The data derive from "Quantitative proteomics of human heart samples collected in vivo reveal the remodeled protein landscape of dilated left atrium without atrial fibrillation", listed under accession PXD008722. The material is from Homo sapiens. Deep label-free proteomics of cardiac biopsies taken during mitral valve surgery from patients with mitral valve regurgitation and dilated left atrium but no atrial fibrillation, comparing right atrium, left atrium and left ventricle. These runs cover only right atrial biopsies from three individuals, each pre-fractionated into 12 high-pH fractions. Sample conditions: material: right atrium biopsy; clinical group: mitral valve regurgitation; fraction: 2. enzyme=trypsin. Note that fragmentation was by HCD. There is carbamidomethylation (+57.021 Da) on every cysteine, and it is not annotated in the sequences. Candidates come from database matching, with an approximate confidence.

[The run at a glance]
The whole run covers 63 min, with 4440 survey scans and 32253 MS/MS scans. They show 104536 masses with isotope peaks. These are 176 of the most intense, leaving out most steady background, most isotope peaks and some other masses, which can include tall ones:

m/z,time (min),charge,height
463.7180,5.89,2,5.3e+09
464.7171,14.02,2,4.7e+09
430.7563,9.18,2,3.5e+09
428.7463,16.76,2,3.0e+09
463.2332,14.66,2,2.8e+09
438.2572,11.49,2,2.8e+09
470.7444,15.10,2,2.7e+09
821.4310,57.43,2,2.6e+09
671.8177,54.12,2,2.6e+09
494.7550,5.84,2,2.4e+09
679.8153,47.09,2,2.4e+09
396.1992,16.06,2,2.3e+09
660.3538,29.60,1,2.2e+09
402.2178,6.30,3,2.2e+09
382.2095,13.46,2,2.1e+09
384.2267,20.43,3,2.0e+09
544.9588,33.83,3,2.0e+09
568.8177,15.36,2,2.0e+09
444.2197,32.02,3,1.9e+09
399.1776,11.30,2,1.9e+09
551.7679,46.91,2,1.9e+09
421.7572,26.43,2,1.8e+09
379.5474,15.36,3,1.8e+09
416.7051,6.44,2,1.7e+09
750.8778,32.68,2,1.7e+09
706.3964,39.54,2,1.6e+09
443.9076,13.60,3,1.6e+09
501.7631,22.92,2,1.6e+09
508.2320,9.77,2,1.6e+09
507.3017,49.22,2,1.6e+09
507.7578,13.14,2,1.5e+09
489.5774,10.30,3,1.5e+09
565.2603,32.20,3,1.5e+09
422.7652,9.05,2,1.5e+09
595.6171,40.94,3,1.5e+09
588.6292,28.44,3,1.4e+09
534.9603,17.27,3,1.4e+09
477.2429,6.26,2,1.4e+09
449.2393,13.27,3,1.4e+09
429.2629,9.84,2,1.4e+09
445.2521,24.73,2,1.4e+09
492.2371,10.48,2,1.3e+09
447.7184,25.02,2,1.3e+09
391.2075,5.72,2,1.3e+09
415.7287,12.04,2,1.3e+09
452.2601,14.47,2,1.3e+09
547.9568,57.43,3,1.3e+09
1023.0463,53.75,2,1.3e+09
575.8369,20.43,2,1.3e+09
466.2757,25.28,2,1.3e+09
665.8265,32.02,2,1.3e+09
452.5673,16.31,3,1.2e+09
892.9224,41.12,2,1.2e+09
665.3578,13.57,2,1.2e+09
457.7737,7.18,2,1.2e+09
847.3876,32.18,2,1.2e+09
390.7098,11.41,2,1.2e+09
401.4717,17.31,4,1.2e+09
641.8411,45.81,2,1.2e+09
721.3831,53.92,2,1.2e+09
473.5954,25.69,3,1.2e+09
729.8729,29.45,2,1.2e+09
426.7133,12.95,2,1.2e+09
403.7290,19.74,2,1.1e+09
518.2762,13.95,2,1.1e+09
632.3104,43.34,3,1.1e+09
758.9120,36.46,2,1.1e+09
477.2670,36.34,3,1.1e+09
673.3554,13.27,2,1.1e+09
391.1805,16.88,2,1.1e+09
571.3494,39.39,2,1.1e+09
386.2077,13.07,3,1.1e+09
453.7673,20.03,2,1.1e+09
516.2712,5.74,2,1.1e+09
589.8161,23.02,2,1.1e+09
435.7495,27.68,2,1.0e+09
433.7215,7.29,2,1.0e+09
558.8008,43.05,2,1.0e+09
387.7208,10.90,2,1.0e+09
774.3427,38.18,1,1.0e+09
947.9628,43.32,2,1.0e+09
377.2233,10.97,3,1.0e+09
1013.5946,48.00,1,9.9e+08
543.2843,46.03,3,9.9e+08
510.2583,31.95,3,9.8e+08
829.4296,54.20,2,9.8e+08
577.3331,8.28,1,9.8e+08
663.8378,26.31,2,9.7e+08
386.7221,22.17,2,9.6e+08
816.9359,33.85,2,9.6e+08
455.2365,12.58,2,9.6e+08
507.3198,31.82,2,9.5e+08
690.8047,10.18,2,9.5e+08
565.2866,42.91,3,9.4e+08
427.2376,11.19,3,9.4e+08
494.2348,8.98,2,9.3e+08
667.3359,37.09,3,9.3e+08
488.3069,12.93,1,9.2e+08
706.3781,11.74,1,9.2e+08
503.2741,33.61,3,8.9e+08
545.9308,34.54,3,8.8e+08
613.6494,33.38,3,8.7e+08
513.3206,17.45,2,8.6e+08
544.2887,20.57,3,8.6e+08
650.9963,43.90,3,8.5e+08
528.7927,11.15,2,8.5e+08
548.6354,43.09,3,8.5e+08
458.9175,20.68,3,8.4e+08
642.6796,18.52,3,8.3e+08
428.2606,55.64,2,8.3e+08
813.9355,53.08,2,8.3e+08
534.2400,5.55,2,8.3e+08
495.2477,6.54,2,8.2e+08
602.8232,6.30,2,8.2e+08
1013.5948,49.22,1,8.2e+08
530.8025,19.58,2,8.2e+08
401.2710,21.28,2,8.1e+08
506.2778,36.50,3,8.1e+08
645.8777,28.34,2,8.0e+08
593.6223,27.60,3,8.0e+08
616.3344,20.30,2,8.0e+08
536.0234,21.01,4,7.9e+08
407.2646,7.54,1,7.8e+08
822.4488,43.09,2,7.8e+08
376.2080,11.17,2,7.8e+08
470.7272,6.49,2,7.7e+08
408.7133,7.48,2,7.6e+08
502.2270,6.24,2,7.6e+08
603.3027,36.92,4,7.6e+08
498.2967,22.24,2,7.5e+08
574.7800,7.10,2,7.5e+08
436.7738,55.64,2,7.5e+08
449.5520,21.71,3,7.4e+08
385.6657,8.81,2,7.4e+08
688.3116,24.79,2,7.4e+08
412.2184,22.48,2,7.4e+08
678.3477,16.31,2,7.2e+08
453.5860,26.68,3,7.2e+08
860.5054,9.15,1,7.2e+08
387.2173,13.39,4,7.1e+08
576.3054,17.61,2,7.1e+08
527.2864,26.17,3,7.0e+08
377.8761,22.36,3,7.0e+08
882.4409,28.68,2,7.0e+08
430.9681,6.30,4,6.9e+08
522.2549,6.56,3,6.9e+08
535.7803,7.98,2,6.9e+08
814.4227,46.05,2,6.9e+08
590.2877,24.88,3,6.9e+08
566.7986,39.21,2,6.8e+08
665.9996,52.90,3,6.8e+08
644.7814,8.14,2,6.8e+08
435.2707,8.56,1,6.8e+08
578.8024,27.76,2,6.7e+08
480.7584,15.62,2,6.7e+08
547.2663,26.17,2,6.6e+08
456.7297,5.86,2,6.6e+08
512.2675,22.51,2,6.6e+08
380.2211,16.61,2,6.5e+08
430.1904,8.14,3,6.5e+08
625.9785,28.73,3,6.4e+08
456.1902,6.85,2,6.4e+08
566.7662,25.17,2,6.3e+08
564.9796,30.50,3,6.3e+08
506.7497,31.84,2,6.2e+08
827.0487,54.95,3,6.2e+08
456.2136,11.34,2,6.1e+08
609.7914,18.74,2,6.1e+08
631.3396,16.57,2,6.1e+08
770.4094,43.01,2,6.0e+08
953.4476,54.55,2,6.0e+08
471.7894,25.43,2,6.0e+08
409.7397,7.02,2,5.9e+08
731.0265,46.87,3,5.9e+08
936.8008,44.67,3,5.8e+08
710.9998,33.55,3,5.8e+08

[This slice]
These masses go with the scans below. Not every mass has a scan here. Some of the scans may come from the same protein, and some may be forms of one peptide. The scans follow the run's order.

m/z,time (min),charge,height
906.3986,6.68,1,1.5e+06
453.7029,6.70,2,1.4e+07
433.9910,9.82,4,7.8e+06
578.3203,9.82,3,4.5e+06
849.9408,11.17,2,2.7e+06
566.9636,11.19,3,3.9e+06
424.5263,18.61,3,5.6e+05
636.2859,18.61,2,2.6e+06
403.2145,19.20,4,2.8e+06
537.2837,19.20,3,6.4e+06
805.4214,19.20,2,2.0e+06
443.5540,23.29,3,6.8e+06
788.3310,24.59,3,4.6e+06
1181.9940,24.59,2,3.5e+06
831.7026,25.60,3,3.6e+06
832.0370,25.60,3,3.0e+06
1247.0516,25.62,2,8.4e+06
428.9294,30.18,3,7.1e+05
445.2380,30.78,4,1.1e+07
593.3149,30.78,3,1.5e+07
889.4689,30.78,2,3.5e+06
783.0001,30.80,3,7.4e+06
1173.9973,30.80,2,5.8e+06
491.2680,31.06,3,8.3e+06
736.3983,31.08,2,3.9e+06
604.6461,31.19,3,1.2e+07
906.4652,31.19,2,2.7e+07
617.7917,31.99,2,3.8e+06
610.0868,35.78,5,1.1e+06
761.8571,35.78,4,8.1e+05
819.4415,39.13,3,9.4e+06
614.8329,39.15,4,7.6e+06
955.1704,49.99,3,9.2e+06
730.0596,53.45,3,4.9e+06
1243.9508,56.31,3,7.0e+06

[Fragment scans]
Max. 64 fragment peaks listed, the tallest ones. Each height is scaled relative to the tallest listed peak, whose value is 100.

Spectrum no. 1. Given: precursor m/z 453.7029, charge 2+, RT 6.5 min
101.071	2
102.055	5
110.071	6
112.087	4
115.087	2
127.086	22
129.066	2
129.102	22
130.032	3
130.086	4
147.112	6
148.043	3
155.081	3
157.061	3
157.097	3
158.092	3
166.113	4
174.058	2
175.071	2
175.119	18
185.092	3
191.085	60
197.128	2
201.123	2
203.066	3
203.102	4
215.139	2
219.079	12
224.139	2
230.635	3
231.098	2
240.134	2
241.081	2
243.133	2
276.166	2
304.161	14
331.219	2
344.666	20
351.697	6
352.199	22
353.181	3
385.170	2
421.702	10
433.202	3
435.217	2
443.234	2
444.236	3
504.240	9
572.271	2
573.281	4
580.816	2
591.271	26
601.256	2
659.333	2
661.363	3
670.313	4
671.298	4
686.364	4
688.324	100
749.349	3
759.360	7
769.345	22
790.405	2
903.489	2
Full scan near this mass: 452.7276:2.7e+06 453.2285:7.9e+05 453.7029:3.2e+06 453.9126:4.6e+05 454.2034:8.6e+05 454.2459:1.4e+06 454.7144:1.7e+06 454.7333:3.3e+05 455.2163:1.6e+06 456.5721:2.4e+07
Rank 1: M(ox)APSAEER
Confidence in the match: near certain
Close rivals: -
Explained peaks: 175.119 y1; 304.161 y2; 433.202 y3; 504.240 y4; 591.271 y5; 688.324 y6; 344.666 y6++; 759.360 y7; 219.079 b2; 158.092 y1-NH3; 670.313 y6-H2O; 671.298 y6-NH3; 155.081 b2-CH4SO; 191.085 a2; 421.702 p-CH4SO++; 157.097 internal PS-CO; 185.092 internal PS; 385.170 internal PSAE; 102.055 imm(E); 112.087 imm(R-NH3)

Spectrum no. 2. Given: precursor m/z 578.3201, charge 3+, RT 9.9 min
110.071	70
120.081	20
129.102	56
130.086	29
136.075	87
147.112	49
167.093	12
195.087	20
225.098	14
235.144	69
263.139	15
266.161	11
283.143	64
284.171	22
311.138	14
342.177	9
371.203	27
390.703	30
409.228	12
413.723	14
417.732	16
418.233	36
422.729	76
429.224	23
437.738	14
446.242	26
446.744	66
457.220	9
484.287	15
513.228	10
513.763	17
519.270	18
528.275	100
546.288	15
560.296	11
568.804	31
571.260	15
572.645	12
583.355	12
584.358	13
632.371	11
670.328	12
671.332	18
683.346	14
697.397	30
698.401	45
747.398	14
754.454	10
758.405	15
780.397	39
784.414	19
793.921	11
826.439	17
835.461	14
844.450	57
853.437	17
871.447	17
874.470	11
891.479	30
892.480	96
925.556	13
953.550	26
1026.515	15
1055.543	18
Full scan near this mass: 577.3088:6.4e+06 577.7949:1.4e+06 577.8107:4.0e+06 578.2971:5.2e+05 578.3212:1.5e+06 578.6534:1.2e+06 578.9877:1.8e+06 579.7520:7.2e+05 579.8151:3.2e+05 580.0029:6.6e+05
Rank 1: KRLQVEQAPHSSPGAK
Confidence in the match: very likely
Close rivals: -
Explained peaks: 147.112 y1; 546.288 y6; 683.346 y7; 342.177 y7++; 780.397 y8; 390.703 y8++; 754.454 b6; 953.550 b8; 758.405 b14++; 793.921 b15++; 129.102 y1-H2O; 130.086 y1-NH3; 528.275 y6-H2O; 925.556 a8; 572.645 p-NH3+++; 110.071 imm(H)
Probable co-eluting peptide: NKQLPSAGPDK, 2+, precursor 577.81. Ions: 371.203 b3; 484.287 b4; 671.332 y7; 784.414 y8

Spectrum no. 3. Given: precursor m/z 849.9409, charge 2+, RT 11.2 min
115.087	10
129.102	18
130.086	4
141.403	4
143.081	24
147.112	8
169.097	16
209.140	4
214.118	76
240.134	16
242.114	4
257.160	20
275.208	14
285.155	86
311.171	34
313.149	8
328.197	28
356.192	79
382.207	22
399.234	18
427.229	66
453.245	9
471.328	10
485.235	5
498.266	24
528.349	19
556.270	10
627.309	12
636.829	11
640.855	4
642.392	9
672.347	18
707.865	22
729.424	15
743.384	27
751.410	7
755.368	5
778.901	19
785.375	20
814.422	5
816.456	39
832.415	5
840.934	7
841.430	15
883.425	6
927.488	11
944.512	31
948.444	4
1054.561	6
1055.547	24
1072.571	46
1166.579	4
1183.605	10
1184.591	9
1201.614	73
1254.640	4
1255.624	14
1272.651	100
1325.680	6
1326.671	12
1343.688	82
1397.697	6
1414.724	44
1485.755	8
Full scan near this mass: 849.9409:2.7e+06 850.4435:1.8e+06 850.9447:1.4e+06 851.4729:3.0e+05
Rank 1: AAAAAAAEQQSSNGPVKK
Confidence in the match: near certain
Close rivals: -
Explained peaks: 147.112 y1; 275.208 y2; 471.328 y4; 528.349 y5; 642.392 y6; 729.424 y7; 816.456 y8; 944.512 y9; 1072.571 y10; 1201.614 y11; 1272.651 y12; 636.829 y12++; 1343.688 y13; 672.347 y13++; 1414.724 y14; 707.865 y14++; 1485.755 y15; 743.384 y15++; 778.901 y16++; 814.422 y17++; 143.081 b2; 214.118 b3; 285.155 b4; 356.192 b5; 427.229 b6; 498.266 b7; 627.309 b8; 755.368 b9; 883.425 b10; 129.102 y1-H2O; 130.086 y1-NH3; 927.488 y9-NH3; 1054.561 y10-H2O; 1055.547 y10-NH3; 1183.605 y11-H2O; 1184.591 y11-NH3; 1254.640 y12-H2O; 1255.624 y12-NH3; 1325.680 y13-H2O; 1326.671 y13-NH3; 1397.697 y14-NH3; 115.087 a2; 257.160 a4; 328.197 a5; 399.234 a6; 840.934 p-H2O++; 841.430 p-NH3++

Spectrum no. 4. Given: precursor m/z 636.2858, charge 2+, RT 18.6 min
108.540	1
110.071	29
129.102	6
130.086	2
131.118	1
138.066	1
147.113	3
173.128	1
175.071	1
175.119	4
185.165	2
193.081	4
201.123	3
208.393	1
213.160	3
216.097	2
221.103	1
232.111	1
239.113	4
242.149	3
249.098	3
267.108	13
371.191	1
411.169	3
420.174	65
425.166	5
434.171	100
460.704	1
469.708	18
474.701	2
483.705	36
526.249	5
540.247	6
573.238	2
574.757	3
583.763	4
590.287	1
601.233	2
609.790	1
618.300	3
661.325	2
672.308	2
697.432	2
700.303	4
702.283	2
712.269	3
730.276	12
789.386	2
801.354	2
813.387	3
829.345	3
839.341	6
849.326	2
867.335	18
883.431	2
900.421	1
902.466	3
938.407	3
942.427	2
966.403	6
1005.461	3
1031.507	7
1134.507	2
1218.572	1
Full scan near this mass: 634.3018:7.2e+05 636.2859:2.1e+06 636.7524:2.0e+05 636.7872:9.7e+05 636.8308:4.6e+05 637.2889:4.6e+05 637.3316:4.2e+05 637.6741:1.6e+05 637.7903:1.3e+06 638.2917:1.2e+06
Rank 1: HETW(diox)SGHVISS
Confidence in the match: very likely
Close rivals: -
Explained peaks: 193.081 y2; 1005.461 y9; 1134.507 y10; 267.108 b2; 730.276 b6; 867.335 b7; 434.171 b7++; 966.403 b8; 483.705 b8++; 540.247 b9++; 583.763 b10++; 175.071 y2-H2O; 249.098 b2-H2O; 712.269 b6-H2O; 849.326 b7-H2O; 425.166 b7-H2O++; 474.701 b8-H2O++; 574.757 b10-H2O++; 239.113 a2; 702.283 a6; 839.341 a7; 938.407 a8; 173.128 internal IS-CO; 185.165 internal VI-CO; 201.123 internal IS; 213.160 internal VI; 110.071 imm(H)

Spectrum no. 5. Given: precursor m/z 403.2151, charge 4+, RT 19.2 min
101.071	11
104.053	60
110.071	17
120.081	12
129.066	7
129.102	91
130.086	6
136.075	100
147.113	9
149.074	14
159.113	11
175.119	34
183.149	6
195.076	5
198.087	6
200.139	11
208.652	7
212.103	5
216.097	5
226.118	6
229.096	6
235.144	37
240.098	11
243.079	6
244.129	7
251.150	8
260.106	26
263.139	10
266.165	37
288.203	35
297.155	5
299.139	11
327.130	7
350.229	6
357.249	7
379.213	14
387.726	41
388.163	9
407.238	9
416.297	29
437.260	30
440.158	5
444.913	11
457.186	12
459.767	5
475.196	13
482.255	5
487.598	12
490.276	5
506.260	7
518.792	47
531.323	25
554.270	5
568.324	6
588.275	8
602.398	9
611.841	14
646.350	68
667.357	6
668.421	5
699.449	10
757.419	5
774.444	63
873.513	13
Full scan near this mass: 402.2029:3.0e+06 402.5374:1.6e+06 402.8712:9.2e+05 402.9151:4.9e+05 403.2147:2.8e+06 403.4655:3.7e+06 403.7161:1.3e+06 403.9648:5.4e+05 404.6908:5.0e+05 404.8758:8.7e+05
Rank 1: MQQSVYVKDDKIR
Confidence in the match: near certain
Close rivals: -
Explained peaks: 175.119 y1; 288.203 y2; 416.297 y3; 208.652 y3++; 531.323 y4; 266.165 y4++; 646.350 y5; 774.444 y6; 387.726 y6++; 873.513 y7; 437.260 y7++; 518.792 y8++; 568.324 y9++; 611.841 y10++; 260.106 b2; 388.163 b3; 475.196 b4; 200.139 y3-NH3++; 757.419 y6-NH3; 379.213 y6-NH3++; 667.357 y11-NH3++; 243.079 b2-NH3; 457.186 b4-H2O; 198.087 internal QS-H2O; 216.097 internal QS; 235.144 internal VY-CO; 244.129 internal KD; 263.139 internal VY; 506.260 internal YVKD; 101.071 imm(Q); 104.053 imm(M); 136.075 imm(Y)

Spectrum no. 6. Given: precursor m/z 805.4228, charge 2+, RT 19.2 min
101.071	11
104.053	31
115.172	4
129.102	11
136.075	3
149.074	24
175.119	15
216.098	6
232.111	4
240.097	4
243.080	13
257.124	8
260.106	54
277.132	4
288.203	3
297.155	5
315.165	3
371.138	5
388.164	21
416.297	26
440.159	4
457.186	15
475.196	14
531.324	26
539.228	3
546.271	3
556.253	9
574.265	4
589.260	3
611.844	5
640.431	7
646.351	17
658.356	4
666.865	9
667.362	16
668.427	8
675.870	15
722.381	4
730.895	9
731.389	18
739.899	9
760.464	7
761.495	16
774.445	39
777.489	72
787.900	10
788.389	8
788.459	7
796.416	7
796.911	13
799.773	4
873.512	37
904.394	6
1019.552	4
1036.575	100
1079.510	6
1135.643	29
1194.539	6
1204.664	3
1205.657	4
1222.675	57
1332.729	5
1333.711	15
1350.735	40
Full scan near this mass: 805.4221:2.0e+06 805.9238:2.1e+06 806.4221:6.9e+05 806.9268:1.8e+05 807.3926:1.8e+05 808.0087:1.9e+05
Same neutral mass as scan 5, at another charge and at about the same time. Recurring here: scan 5's y1, y2, y3, y4, y5, y6, y7 and y10++.
Rank 1: MQQSVYVKDDKIR
Confidence in the match: near certain
Close rivals: -
Explained peaks: 175.119 y1; 288.203 y2; 416.297 y3; 531.324 y4; 646.351 y5; 774.445 y6; 873.512 y7; 1036.575 y8; 1135.643 y9; 1222.675 y10; 611.844 y10++; 1350.735 y11; 675.870 y11++; 739.899 y12++; 260.106 b2; 388.164 b3; 475.196 b4; 574.265 b5; 1079.510 b9; 1194.539 b10; 1019.552 y8-NH3; 1204.664 y10-H2O; 1205.657 y10-NH3; 1332.729 y11-H2O; 1333.711 y11-NH3; 666.865 y11-H2O++; 667.362 y11-NH3++; 730.895 y12-H2O++; 731.389 y12-NH3++; 243.080 b2-NH3; 371.138 b3-NH3; 457.186 b4-H2O; 556.253 b5-H2O; 589.260 b10-NH3++; 232.111 a2; 546.271 a5; 796.416 p-H2O++; 796.911 p-NH3++; 216.098 internal QS; 257.124 internal QQ; 297.155 internal QSV-H2O; 315.165 internal QSV; 101.071 imm(Q); 104.053 imm(M); 136.075 imm(Y)

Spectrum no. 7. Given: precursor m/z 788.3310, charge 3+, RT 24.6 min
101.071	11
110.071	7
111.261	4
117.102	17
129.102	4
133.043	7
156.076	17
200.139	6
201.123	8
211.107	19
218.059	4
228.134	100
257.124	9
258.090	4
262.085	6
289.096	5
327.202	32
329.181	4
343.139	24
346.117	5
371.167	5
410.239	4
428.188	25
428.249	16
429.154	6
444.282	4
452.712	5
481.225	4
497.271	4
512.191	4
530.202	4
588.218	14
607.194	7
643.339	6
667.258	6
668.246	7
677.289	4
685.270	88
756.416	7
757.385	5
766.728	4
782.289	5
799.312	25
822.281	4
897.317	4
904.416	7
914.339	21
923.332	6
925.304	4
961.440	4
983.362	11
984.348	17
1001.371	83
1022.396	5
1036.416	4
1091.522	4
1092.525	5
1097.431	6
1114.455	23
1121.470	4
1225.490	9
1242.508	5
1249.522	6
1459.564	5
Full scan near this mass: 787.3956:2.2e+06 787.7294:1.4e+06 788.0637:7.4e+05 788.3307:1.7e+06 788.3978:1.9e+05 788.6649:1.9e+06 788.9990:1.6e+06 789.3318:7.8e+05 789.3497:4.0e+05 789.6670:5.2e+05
Rank 1: VQVTSQNM(ox)GCQISDNPCGNTH
Confidence in the match: near certain
Close rivals: -
Explained peaks: 156.076 y1; 257.124 y2; 371.167 y3; 428.188 y4; 588.218 y5; 685.270 y6; 343.139 y6++; 799.312 y7; 914.339 y8; 1001.371 y9; 1114.455 y10; 1242.508 y11; 1459.564 y13; 228.134 b2; 327.202 b3; 428.249 b4; 643.339 b6; 757.385 b7; 904.416 b8; 961.440 b9; 1121.470 b10; 1249.522 b11; 667.258 y6-H2O; 668.246 y6-NH3; 782.289 y7-NH3; 897.317 y8-NH3; 983.362 y9-H2O; 984.348 y9-NH3; 1097.431 y10-NH3; 1225.490 y11-NH3; 211.107 b2-NH3; 410.239 b4-H2O; 497.271 b5-H2O; 200.139 a2; 201.123 internal VT; 218.059 internal GC; 258.090 internal PC; 262.085 internal NM(ox); 289.096 internal CQ; 329.181 internal QVT; 346.117 internal GCQ; 429.154 internal NPCG; 530.202 internal PCGNT; 101.071 imm(Q); 110.071 imm(H); 133.043 imm(C(cam))

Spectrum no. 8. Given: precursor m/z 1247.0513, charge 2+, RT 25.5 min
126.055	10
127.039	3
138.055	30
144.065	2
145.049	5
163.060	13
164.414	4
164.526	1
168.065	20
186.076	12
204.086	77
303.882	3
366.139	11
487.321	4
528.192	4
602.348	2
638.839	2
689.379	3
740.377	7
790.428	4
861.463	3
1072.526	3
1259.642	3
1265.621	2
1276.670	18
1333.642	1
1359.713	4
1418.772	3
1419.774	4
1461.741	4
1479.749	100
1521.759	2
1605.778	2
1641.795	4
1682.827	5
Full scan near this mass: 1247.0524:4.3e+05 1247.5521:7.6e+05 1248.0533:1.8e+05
Rank 1: ITSN(HexNAc2Hex5)ATSDLNIK
Confidence in the match: very likely
Close rivals: -
Explained peaks: 487.321 y4; 602.348 y5; 689.379 y6; 790.428 y7; 861.463 y8; 138.055 ox HexNAc fragment; 144.065 ox HexNAc fragment; 168.065 ox HexNAc-2H2O; 186.076 ox HexNAc-H2O; 204.086 ox HexNAc; 366.139 ox HexHexNAc; 528.192 ox Hex2HexNAc; 638.839 Y0++; 740.377 Y1++; 1276.670 Y0; 1479.749 Y1; 1682.827 Y2

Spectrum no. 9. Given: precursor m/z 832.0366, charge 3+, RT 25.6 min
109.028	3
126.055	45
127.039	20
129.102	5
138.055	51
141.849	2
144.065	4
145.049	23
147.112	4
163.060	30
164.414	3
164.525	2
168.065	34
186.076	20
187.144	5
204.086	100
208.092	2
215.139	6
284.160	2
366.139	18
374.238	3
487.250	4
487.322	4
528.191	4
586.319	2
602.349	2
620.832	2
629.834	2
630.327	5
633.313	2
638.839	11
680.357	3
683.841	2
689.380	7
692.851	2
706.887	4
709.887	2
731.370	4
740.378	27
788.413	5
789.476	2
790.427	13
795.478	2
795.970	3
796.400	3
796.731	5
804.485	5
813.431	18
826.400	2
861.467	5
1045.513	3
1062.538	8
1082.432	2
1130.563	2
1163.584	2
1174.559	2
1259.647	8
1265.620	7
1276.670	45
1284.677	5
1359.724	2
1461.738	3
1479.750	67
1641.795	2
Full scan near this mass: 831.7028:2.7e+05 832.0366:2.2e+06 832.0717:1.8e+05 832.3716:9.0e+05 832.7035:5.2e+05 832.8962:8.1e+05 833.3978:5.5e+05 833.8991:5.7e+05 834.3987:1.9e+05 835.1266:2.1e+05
Rank 1: ITSN(HexNAc2Hex5)ATSDLNIK as its M+1 isotope
Confidence in the match: very likely
Close rivals: -
Explained peaks: 147.112 y1; 374.238 y3; 487.322 y4; 602.349 y5; 689.380 y6; 790.427 y7; 861.467 y8; 1062.538 y10; 1163.584 y11; 215.139 b2; 487.250 b5; 1130.563 b11; 129.102 y1-H2O; 1045.513 y10-NH3; 284.160 b3-H2O; 187.144 a2; 138.055 ox HexNAc fragment; 144.065 ox HexNAc fragment; 168.065 ox HexNAc-2H2O; 186.076 ox HexNAc-H2O; 204.086 ox HexNAc; 366.139 ox HexHexNAc; 528.191 ox Hex2HexNAc; 638.839 Y0++; 740.378 Y1++; 1276.670 Y0; 1479.750 Y1

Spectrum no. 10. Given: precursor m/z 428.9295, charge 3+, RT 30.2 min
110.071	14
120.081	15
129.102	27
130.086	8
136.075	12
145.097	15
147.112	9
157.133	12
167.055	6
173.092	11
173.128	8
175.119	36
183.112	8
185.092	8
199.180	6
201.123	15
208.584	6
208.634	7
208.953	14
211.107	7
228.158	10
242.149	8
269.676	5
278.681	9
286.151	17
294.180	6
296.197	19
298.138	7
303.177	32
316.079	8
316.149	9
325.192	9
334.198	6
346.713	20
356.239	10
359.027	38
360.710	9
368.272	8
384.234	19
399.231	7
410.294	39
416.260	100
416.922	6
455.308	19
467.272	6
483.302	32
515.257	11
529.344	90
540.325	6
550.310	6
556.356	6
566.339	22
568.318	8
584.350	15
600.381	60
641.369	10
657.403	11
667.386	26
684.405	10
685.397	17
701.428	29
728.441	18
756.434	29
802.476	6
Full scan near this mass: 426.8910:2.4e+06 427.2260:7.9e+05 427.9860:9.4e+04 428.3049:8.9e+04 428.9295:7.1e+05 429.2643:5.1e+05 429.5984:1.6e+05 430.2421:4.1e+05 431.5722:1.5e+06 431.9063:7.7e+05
Rank 1: GRGLVTTAIIQR
Confidence in the match: near certain
Close rivals: -
Explained peaks: 175.119 y1; 303.177 y2; 416.260 y3; 208.634 y3++; 529.344 y4; 600.381 y5; 701.428 y6; 802.476 y7; 384.234 b4; 483.302 b5; 584.350 b6; 685.397 b7; 756.434 b8; 286.151 y2-NH3; 399.231 y3-NH3; 684.405 y6-NH3; 566.339 b6-H2O; 667.386 b7-H2O; 334.198 b7-H2O++; 356.239 a4; 455.308 a5; 556.356 a6; 657.403 a7; 728.441 a8; 145.097 internal TA-CO; 173.092 internal TA; 173.128 internal VT-CO; 183.112 internal VT-H2O; 201.123 internal VT; 242.149 internal IQ

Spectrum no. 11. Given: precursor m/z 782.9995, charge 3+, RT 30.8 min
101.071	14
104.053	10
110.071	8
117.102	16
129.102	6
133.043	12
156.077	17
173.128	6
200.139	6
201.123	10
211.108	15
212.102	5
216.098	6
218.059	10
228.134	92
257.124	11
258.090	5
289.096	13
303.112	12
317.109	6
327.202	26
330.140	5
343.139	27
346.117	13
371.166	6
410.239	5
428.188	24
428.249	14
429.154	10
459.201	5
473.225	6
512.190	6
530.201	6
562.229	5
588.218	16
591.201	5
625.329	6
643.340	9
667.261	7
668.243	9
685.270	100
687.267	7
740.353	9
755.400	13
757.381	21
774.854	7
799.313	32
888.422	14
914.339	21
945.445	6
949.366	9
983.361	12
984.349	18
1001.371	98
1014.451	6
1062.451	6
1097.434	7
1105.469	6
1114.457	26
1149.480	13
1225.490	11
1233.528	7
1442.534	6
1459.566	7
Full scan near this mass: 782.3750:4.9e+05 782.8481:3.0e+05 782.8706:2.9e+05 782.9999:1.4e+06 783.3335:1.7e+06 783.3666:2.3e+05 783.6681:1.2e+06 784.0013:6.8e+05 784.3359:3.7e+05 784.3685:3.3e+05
Compared with scan 7, the neutral mass is about 15.99 Da lighter. Shared peaks include scan 7's y5, y6, y6++, y7, y8, y9, y10 and y13. Moved by the same mass: that scan's b8 to 888.422, b9 to 945.445, b10 to 1105.469, b11 to 1233.528.
Rank 1: VQVTSQNMGCQISDNPCGNTH
Confidence in the match: near certain
Close rivals: -
Explained peaks: 156.077 y1; 257.124 y2; 371.166 y3; 428.188 y4; 588.218 y5; 685.270 y6; 343.139 y6++; 799.313 y7; 914.339 y8; 1001.371 y9; 1114.457 y10; 1459.566 y13; 228.134 b2; 327.202 b3; 428.249 b4; 643.340 b6; 757.381 b7; 888.422 b8; 945.445 b9; 1105.469 b10; 1233.528 b11; 667.261 y6-H2O; 668.243 y6-NH3; 983.361 y9-H2O; 984.349 y9-NH3; 1097.434 y10-NH3; 1225.490 y11-NH3; 1442.534 y13-NH3; 211.108 b2-NH3; 410.239 b4-H2O; 625.329 b6-H2O; 740.353 b7-NH3; 200.139 a2; 173.128 internal VT-CO; 201.123 internal VT; 212.102 internal NP; 216.098 internal SQ; 218.059 internal GC; 258.090 internal PC; 289.096 internal CQ; 303.112 internal NMG; 317.109 internal SDN; 330.140 internal SQN; 346.117 internal GCQ; 429.154 internal NPCG; 459.201 internal GCQI; 530.201 internal PCGNT; 101.071 imm(Q); 104.053 imm(M); 110.071 imm(H); 133.043 imm(C(cam))

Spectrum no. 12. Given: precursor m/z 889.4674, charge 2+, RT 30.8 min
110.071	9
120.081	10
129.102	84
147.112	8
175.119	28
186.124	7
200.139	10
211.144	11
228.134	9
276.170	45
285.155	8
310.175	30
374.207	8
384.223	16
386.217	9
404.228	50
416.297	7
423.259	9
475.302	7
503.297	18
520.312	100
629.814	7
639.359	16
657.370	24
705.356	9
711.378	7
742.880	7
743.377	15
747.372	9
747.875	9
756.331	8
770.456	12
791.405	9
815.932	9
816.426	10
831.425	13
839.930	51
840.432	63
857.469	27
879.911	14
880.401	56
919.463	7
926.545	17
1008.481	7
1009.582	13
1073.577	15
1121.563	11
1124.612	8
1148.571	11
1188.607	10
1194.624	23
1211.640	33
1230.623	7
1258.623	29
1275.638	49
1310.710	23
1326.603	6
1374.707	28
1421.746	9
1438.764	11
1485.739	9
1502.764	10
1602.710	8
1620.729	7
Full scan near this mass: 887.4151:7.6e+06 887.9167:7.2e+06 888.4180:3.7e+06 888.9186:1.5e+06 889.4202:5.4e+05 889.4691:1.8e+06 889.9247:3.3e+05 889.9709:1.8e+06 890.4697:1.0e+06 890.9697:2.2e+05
Rank 1: FKQVSDM(ox)GVIHPLYK
Confidence in the match: near certain
Close rivals: -
Explained peaks: 147.112 y1; 310.175 y2; 423.259 y3; 520.312 y4; 657.370 y5; 770.456 y6; 926.545 y8; 1073.577 y9; 1188.607 y10; 1275.638 y11; 1374.707 y12; 1502.764 y13; 815.932 y14++; 276.170 b2; 404.228 b3; 503.297 b4; 705.356 b6; 1008.481 b9; 1121.563 b10; 1258.623 b11; 629.814 b11++; 129.102 y1-H2O; 1009.582 y9-CH4SO; 1124.612 y10-CH4SO; 1211.640 y11-CH4SO; 1310.710 y12-CH4SO; 1438.764 y13-CH4SO; 1485.739 y13-NH3; 742.880 y13-H2O++; 743.377 y13-NH3++; 386.217 b3-H2O; 1194.624 b11-CH4SO; 475.302 a4; 1230.623 a11; 857.469 p-CH4SO++; 200.139 internal QV-CO; 211.144 internal PL; 228.134 internal QV; 374.207 internal PLY; 110.071 imm(H); 120.081 imm(F)

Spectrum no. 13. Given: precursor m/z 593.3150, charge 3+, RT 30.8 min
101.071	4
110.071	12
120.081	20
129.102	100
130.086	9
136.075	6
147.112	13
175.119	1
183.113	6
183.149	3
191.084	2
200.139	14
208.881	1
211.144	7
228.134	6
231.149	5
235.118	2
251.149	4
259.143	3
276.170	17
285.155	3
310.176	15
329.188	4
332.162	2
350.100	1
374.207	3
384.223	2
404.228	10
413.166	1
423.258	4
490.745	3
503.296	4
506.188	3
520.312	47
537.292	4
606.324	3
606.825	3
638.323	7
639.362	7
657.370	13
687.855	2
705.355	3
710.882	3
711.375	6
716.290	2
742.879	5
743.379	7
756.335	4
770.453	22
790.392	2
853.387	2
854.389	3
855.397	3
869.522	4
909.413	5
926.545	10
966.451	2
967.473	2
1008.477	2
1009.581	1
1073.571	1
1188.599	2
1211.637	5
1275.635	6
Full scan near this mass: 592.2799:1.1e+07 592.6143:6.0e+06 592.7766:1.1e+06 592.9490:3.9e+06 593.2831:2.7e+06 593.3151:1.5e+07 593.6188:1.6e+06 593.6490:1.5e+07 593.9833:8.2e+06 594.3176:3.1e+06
The same neutral mass as scan 12, in a different charge state and at about the same time. The peaks in common include that scan's y3, y4, y5, y6, y8, y9, y10 and y11.
Rank 1: FKQVSDM(ox)GVIHPLYK
Confidence in the match: near certain
Close rivals: -
Explained peaks: 147.112 y1; 310.176 y2; 423.258 y3; 520.312 y4; 657.370 y5; 329.188 y5++; 770.453 y6; 869.522 y7; 926.545 y8; 1073.571 y9; 537.292 y9++; 1188.599 y10; 1275.635 y11; 638.323 y11++; 687.855 y12++; 276.170 b2; 404.228 b3; 503.296 b4; 705.355 b6; 909.413 b8; 1008.477 b9; 129.102 y1-H2O; 130.086 y1-NH3; 1009.581 y9-CH4SO; 1211.637 y11-CH4SO; 606.324 y11-CH4SO++; 742.879 y13-H2O++; 743.379 y13-NH3++; 259.143 b2-NH3; 183.149 internal PL-CO; 200.139 internal QV-CO; 211.144 internal PL; 228.134 internal QV; 235.118 internal HP; 251.149 internal IH; 350.100 internal SDM(ox); 374.207 internal PLY; 101.071 imm(Q); 110.071 imm(H); 120.081 imm(F); 136.075 imm(Y); 606.825 y11-CH4SO++ iso1

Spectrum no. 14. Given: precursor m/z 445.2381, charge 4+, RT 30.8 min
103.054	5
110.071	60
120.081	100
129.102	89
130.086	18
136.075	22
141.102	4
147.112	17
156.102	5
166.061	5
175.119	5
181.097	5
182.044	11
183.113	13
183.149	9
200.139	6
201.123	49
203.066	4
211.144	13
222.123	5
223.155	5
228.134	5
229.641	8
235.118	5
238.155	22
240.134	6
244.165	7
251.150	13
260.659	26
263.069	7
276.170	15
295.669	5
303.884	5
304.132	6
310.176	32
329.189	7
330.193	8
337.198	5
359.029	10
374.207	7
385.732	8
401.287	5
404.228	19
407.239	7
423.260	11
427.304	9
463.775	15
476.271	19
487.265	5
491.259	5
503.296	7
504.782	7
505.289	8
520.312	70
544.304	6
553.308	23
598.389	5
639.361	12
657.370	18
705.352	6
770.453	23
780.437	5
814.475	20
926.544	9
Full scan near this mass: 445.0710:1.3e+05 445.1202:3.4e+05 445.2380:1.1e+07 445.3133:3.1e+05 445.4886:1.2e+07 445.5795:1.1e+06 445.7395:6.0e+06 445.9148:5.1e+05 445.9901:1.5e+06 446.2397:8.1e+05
Same neutral mass as scan 13, at another charge and at about the same time. Recurring here: that scan's y1, y2, y3, y4, y5, y5++, y6 and y8.
Rank 1: FKQVSDM(ox)GVIHPLYK
Confidence in the match: near certain
Close rivals: -
Explained peaks: 147.112 y1; 310.176 y2; 423.260 y3; 520.312 y4; 260.659 y4++; 657.370 y5; 329.189 y5++; 770.453 y6; 385.732 y6++; 926.544 y8; 463.775 y8++; 276.170 b2; 404.228 b3; 503.296 b4; 295.669 b5++; 705.352 b6; 129.102 y1-H2O; 130.086 y1-NH3; 183.149 internal PL-CO; 200.139 internal QV-CO; 203.066 internal SD; 211.144 internal PL; 223.155 internal IH-CO; 228.134 internal QV; 235.118 internal HP; 251.150 internal IH; 263.069 internal DM(ox); 304.132 internal M(ox)GV; 374.207 internal PLY; 407.239 internal GVIH; 110.071 imm(H); 120.081 imm(F); 136.075 imm(Y)

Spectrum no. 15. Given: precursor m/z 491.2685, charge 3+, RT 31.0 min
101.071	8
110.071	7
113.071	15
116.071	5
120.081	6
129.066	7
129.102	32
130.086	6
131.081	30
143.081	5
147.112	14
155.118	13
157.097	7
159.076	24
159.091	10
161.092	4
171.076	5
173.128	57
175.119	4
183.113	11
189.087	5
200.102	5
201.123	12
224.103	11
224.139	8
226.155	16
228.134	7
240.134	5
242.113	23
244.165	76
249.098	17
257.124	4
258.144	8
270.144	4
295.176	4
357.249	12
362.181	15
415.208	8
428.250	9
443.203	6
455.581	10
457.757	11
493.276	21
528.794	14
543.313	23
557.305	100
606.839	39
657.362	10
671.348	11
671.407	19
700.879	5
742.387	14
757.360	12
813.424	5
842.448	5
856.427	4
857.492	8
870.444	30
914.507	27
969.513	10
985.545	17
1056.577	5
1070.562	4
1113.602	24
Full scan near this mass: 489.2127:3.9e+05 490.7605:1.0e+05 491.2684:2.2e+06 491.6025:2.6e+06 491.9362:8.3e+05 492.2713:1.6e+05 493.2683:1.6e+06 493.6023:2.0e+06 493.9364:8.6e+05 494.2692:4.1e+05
Rank 1: ASTVGAAGWKGELPK
Confidence in the match: near certain
Close rivals: -
Explained peaks: 147.112 y1; 244.165 y2; 357.249 y3; 543.313 y5; 671.407 y6; 857.492 y7; 914.507 y8; 457.757 y8++; 985.545 y9; 493.276 y9++; 1056.577 y10; 528.794 y10++; 1113.602 y11; 557.305 y11++; 606.839 y12++; 657.362 y13++; 700.879 y14++; 159.076 b2; 129.102 y1-H2O; 130.086 y1-NH3; 226.155 y2-H2O; 242.113 b3-H2O; 131.081 a2; 101.071 internal GA-CO; 129.066 internal GA; 143.081 internal AA; 157.097 internal VG; 161.092 internal ST-CO; 171.076 internal ST-H2O; 173.128 internal TV-CO; 183.113 internal TV-H2O; 189.087 internal ST; 200.102 internal GAA; 201.123 internal TV; 228.134 internal VGA; 240.134 internal TVG-H2O; 257.124 internal GAAG; 258.144 internal TVG; 428.250 internal KGEL; 159.091 imm(W)

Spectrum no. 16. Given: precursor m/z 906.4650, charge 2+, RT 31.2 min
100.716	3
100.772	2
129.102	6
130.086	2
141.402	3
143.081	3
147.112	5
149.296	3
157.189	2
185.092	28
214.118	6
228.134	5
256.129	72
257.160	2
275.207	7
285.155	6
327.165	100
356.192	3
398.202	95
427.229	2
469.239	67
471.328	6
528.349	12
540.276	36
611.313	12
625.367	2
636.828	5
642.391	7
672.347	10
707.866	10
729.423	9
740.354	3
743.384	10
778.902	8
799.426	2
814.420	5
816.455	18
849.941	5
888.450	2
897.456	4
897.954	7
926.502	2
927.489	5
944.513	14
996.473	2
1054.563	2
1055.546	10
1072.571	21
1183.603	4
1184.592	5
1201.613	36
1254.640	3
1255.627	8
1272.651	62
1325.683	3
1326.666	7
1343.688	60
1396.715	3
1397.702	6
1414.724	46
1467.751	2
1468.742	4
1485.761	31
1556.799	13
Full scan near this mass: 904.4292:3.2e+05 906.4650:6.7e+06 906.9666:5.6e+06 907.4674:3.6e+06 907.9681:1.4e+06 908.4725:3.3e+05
Against scan 3, this peptide measures about 113.05 Da heavier. Recurring here: scan 3's y13, y13++, y14, y14++, y15, y15++, y16++ and y17++. Moved by the same mass: scan 3's b2 to 256.129 (b3 here), b3 to 327.165 (b4 here), b4 to 398.202 (b5 here), b5 to 469.239 (b6 here), b6 to 540.276 (b7 here).
Rank 1: (ac)-AAAAAAAAEQQSSNGPVKK
Confidence in the match: near certain
Close rivals: -
Explained peaks: 147.112 y1; 275.207 y2; 471.328 y4; 528.349 y5; 642.391 y6; 729.423 y7; 816.455 y8; 944.513 y9; 1072.571 y10; 1201.613 y11; 1272.651 y12; 636.828 y12++; 1343.688 y13; 672.347 y13++; 1414.724 y14; 707.866 y14++; 1485.761 y15; 743.384 y15++; 1556.799 y16; 778.902 y16++; 814.420 y17++; 849.941 y18++; 185.092 b2; 256.129 b3; 327.165 b4; 398.202 b5; 469.239 b6; 540.276 b7; 611.313 b8; 740.354 b9; 996.473 b11; 129.102 y1-H2O; 130.086 y1-NH3; 625.367 y6-NH3; 799.426 y8-NH3; 926.502 y9-H2O; 927.489 y9-NH3; 1054.563 y10-H2O; 1055.546 y10-NH3; 1183.603 y11-H2O; 1184.592 y11-NH3; 1254.640 y12-H2O; 1255.627 y12-NH3; 1325.683 y13-H2O; 1326.666 y13-NH3; 1396.715 y14-H2O; 1397.702 y14-NH3; 1467.751 y15-H2O; 1468.742 y15-NH3; 228.134 a3; 897.456 p-H2O++; 897.954 p-NH3++; 143.081 internal AA; 214.118 internal AAA; 285.155 internal AAAA

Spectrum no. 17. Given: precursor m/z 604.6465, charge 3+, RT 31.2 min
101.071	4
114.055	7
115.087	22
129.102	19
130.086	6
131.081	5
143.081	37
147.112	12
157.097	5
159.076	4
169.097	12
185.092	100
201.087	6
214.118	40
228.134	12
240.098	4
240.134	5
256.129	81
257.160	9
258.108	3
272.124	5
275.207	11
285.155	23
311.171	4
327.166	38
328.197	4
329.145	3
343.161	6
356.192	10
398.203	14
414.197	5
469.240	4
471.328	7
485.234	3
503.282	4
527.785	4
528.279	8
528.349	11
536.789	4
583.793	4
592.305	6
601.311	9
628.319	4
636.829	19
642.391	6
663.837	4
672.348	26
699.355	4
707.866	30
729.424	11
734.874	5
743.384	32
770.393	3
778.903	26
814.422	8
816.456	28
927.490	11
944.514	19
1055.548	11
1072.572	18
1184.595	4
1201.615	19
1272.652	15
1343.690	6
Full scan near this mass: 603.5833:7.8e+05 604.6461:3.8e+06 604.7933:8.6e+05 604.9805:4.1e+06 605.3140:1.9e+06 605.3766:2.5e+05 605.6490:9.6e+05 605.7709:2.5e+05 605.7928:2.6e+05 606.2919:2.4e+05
Same neutral mass as scan 16, in a different charge state and at about the same time. Shared peaks include scan 16's y12, y12++, y13, y13++, y14++, y15++, y16++ and y17++.
Rank 1: (ac)-AAAAAAAAEQQSSNGPVKK
Confidence in the match: near certain
Close rivals: -
Explained peaks: 147.112 y1; 275.207 y2; 471.328 y4; 528.349 y5; 642.391 y6; 729.424 y7; 816.456 y8; 944.514 y9; 1072.572 y10; 536.789 y10++; 1201.615 y11; 601.311 y11++; 1272.652 y12; 636.829 y12++; 1343.690 y13; 672.348 y13++; 707.866 y14++; 743.384 y15++; 778.903 y16++; 814.422 y17++; 114.055 b1; 185.092 b2; 256.129 b3; 327.166 b4; 398.203 b5; 469.240 b6; 129.102 y1-H2O; 130.086 y1-NH3; 927.490 y9-NH3; 1055.548 y10-NH3; 527.785 y10-H2O++; 528.279 y10-NH3++; 1184.595 y11-NH3; 592.305 y11-H2O++; 628.319 y12-NH3++; 663.837 y13-NH3++; 699.355 y14-NH3++; 734.874 y15-NH3++; 770.393 y16-NH3++; 157.097 a2; 228.134 a3; 115.087 internal AA-CO; 143.081 internal AA; 201.087 internal AE; 214.118 internal AAA; 240.098 internal EQ-H2O; 258.108 internal EQ; 272.124 internal AAE; 285.155 internal AAAA; 329.145 internal AEQ; 343.161 internal AAAE; 101.071 imm(Q)

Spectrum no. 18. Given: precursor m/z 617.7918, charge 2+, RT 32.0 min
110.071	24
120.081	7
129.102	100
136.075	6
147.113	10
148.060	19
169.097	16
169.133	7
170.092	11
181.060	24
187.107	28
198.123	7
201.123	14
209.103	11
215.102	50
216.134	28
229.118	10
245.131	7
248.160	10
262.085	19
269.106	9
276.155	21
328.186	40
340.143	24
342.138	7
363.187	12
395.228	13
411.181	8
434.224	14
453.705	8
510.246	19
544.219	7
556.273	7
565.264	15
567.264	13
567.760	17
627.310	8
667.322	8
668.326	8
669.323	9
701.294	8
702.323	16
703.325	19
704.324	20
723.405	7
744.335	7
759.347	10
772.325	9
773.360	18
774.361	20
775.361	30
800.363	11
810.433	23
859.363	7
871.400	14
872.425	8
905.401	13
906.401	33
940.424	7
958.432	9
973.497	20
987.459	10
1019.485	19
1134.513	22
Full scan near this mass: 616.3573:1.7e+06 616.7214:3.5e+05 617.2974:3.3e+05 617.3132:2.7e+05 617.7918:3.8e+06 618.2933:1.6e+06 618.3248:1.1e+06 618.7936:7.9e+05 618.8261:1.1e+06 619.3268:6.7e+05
Rank 1: NM(ox)YSTNIFTK
Confidence in the match: very likely
Close rivals: -
Explained peaks: 147.113 y1; 248.160 y2; 395.228 y3; 723.405 y6; 810.433 y7; 973.497 y8; 262.085 b2; 129.102 y1-H2O; 120.081 imm(F); 136.075 imm(Y)

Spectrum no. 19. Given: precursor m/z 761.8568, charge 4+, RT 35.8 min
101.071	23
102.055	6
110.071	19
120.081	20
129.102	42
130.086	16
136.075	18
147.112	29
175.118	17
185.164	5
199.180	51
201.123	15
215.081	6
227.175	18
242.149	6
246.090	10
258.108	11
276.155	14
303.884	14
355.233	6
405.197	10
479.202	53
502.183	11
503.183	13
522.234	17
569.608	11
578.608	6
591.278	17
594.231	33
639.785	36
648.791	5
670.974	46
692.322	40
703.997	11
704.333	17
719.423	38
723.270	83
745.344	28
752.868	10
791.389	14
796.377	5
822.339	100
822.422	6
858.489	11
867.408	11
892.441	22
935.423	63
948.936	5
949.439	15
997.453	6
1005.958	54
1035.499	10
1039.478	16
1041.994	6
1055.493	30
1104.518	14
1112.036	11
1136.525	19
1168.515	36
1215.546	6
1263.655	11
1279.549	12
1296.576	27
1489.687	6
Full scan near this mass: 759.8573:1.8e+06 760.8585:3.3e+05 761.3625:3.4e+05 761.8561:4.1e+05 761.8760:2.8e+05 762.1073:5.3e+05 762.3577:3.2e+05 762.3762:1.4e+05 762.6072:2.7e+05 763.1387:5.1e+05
Rank 1: NMNVHSLPHGHHQPFYNVLVEDGSCR
Confidence in the match: very likely
Close rivals: -
Explained peaks: 175.118 y1; 479.202 y4; 594.231 y5; 723.270 y6; 822.339 y7; 935.423 y8; 246.090 b2; 796.377 b7; 1489.687 b13; 745.344 b13++; 867.408 b15++; 578.608 b15+++; 948.936 b16++; 1005.958 b17++; 670.974 b17+++; 1055.493 b18++; 703.997 b18+++; 1112.036 b19++; 997.453 b17-NH3++; 201.123 internal SL; 522.234 internal PFYN; 101.071 imm(Q); 102.055 imm(E); 110.071 imm(H); 120.081 imm(F); 136.075 imm(Y); 704.333 b18+++ iso1

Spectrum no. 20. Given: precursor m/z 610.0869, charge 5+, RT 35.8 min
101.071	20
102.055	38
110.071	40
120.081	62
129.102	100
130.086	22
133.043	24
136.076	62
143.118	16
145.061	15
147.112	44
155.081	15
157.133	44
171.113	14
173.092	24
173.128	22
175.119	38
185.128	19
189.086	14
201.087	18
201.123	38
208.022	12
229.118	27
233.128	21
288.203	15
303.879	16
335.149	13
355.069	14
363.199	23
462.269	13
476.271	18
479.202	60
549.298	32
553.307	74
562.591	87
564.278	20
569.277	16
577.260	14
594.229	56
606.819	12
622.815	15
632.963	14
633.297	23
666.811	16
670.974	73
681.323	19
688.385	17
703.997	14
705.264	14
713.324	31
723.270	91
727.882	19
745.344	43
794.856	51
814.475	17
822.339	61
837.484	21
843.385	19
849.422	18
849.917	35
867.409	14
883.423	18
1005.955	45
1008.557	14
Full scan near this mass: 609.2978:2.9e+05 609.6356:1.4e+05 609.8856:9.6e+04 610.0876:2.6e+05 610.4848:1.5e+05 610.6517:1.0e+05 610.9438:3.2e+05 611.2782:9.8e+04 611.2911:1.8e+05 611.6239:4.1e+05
Rank 1: NMNVHSLPHGHHQPFYNVLVEDGSCR as its M+2 isotope
Confidence in the match: very likely
Close rivals: -
Explained peaks: 175.119 y1; 335.149 y2; 479.202 y4; 594.229 y5; 723.270 y6; 822.339 y7; 681.323 b12++; 745.344 b13++; 867.409 b15++; 632.963 b16+++; 1005.955 b17++; 670.974 b17+++; 703.997 b18+++; 705.264 y6-H2O; 101.071 imm(Q); 102.055 imm(E); 110.071 imm(H); 120.081 imm(F); 133.043 imm(C(cam)); 136.076 imm(Y); 633.297 b16+++ iso1

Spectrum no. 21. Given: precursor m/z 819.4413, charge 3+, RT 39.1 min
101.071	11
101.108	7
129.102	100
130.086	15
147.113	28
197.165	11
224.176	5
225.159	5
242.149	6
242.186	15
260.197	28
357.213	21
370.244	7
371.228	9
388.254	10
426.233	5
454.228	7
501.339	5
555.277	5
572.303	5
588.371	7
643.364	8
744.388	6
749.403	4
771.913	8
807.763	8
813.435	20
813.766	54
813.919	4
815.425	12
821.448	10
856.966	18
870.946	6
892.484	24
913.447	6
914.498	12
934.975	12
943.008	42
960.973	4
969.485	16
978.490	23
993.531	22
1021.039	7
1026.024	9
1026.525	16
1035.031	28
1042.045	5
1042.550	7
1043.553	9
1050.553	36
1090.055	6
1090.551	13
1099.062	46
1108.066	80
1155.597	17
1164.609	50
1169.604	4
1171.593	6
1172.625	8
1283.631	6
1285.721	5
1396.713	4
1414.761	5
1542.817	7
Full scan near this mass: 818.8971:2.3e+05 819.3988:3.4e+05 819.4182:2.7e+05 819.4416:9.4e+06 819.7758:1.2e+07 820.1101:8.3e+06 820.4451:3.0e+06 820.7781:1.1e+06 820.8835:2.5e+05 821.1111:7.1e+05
Rank 1: KLDNTTAAVQELGRENQSLQIK
Confidence in the match: near certain
Close rivals: -
Explained peaks: 147.113 y1; 260.197 y2; 388.254 y3; 501.339 y4; 588.371 y5; 1172.625 y10; 1285.721 y11; 643.364 y11++; 1414.761 y12; 1542.817 y13; 771.913 y13++; 821.448 y14++; 856.966 y15++; 892.484 y16++; 943.008 y17++; 993.531 y18++; 1050.553 y19++; 1108.066 y20++; 1164.609 y21++; 242.186 b2; 357.213 b3; 572.303 b5; 744.388 b7; 815.425 b8; 914.498 b9; 1042.550 b10; 1171.593 b11; 749.403 b14++; 813.919 b15++; 870.946 b16++; 934.975 b17++; 978.490 b18++; 1035.031 b19++; 1099.062 b20++; 1155.597 b21++; 129.102 y1-H2O; 130.086 y1-NH3; 370.244 y3-H2O; 371.228 y3-NH3; 1042.045 y19-NH3++; 224.176 b2-H2O; 225.159 b2-NH3; 454.228 b4-NH3; 555.277 b5-NH3; 969.485 b18-H2O++; 1026.024 b19-H2O++; 1026.525 b19-NH3++; 1090.055 b20-H2O++; 1090.551 b20-NH3++; 101.108 a1; 813.435 p-H2O+++; 813.766 p-NH3+++; 242.149 internal LQ; 101.071 imm(Q); 1043.553 b10 iso1

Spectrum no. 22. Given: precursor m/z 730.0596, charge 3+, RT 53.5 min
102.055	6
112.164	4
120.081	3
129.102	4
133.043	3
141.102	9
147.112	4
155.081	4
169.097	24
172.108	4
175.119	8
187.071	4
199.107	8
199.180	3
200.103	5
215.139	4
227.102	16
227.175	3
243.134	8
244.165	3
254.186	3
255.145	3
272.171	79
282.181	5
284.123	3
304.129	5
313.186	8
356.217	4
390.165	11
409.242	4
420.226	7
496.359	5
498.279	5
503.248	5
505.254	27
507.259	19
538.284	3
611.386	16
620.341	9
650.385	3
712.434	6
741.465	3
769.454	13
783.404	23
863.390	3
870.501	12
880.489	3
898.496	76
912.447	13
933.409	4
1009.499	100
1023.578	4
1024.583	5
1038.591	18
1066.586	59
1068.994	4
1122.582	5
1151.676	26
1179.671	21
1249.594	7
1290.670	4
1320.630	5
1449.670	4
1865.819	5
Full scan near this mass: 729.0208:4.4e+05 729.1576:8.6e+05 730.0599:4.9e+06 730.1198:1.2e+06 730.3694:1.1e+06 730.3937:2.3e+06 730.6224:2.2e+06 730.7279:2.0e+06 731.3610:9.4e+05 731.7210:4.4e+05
Rank 1: RILIDTGEPAIPEYISCLK
Confidence in the match: near certain
Close rivals: -
Explained peaks: 147.112 y1; 420.226 y3; 507.259 y4; 620.341 y5; 783.404 y6; 912.447 y7; 1009.499 y8; 505.254 y8++; 1122.582 y9; 1290.670 y11; 496.359 b4; 611.386 b5; 712.434 b6; 769.454 b7; 898.496 b8; 498.279 b9++; 1066.586 b10; 1179.671 b11; 129.102 y1-H2O; 880.489 b8-H2O; 741.465 a7; 870.501 a8; 1038.591 a10; 1151.676 a11; 141.102 internal PA-CO; 169.097 internal PA; 187.071 internal GE; 199.107 internal EP-CO; 199.180 internal IL-CO; 227.102 internal EP; 227.175 internal IL; 282.181 internal PAI; 284.123 internal GEP; 390.165 internal PEY; 503.248 internal IPEY; 102.055 imm(E); 133.043 imm(C(cam))

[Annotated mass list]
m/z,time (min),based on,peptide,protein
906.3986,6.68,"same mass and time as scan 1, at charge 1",M(ox)APSAEER,ACOT9
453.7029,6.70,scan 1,M(ox)APSAEER,ACOT9
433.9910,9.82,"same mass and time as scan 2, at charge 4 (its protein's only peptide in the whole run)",KRLQVEQAPHSSPGAK,HDDC3 (rests on one peptide)
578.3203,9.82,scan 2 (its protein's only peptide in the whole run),KRLQVEQAPHSSPGAK,HDDC3 (rests on one peptide)
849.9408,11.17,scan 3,AAAAAAAEQQSSNGPVKK,SGCB
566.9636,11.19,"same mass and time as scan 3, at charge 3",AAAAAAAEQQSSNGPVKK,SGCB
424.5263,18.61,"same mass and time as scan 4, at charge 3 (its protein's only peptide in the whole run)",HETW(diox)SGHVISS,CARHSP1 (rests on one peptide)
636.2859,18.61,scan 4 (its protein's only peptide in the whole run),HETW(diox)SGHVISS,CARHSP1 (rests on one peptide)
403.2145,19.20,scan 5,MQQSVYVKDDKIR,KTN1
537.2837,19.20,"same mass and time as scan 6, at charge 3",MQQSVYVKDDKIR,KTN1
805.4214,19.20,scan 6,MQQSVYVKDDKIR,KTN1
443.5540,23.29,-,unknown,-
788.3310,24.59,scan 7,VQVTSQNM(ox)GCQISDNPCGNTH,SGCB
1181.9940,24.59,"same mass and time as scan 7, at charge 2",VQVTSQNM(ox)GCQISDNPCGNTH,SGCB
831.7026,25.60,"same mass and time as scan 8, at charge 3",ITSN(HexNAc2Hex5)ATSDLNIK,SGCB
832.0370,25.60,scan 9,ITSN(HexNAc2Hex5)ATSDLNIK as its M+1 isotope,SGCB
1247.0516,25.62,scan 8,ITSN(HexNAc2Hex5)ATSDLNIK,SGCB
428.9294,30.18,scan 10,GRGLVTTAIIQR,MTIF2
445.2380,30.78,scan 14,FKQVSDM(ox)GVIHPLYK,SGCB
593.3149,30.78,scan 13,FKQVSDM(ox)GVIHPLYK,SGCB
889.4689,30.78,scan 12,FKQVSDM(ox)GVIHPLYK,SGCB
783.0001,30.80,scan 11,VQVTSQNMGCQISDNPCGNTH,SGCB
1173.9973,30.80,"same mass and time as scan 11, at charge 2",VQVTSQNMGCQISDNPCGNTH,SGCB
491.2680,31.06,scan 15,ASTVGAAGWKGELPK,DUT
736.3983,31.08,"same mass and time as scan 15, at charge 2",ASTVGAAGWKGELPK,DUT
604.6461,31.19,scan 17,(ac)-AAAAAAAAEQQSSNGPVKK,SGCB
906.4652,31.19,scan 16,(ac)-AAAAAAAAEQQSSNGPVKK,SGCB
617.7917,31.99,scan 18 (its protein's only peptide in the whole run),NM(ox)YSTNIFTK,ARSB (rests on one peptide)
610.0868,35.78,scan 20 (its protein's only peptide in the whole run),NMNVHSLPHGHHQPFYNVLVEDGSCR as its M+2 isotope,FBXO21 (rests on one peptide)
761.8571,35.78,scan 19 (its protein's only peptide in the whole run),NMNVHSLPHGHHQPFYNVLVEDGSCR,FBXO21 (rests on one peptide)
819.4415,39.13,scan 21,KLDNTTAAVQELGRENQSLQIK,EEA1
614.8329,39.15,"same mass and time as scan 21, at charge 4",KLDNTTAAVQELGRENQSLQIK,EEA1
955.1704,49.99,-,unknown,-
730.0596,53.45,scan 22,RILIDTGEPAIPEYISCLK,LACTB2
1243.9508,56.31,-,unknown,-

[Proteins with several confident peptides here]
- Scans 3, 7, 8, 9, 11, 12, 13, 14, 16 and 17: 5 peptides of Beta-sarcoglycan (SGCB, Q16585). These scans cover residues 2-20, 110-124, 208-219 and 298-318 of its 318 residues.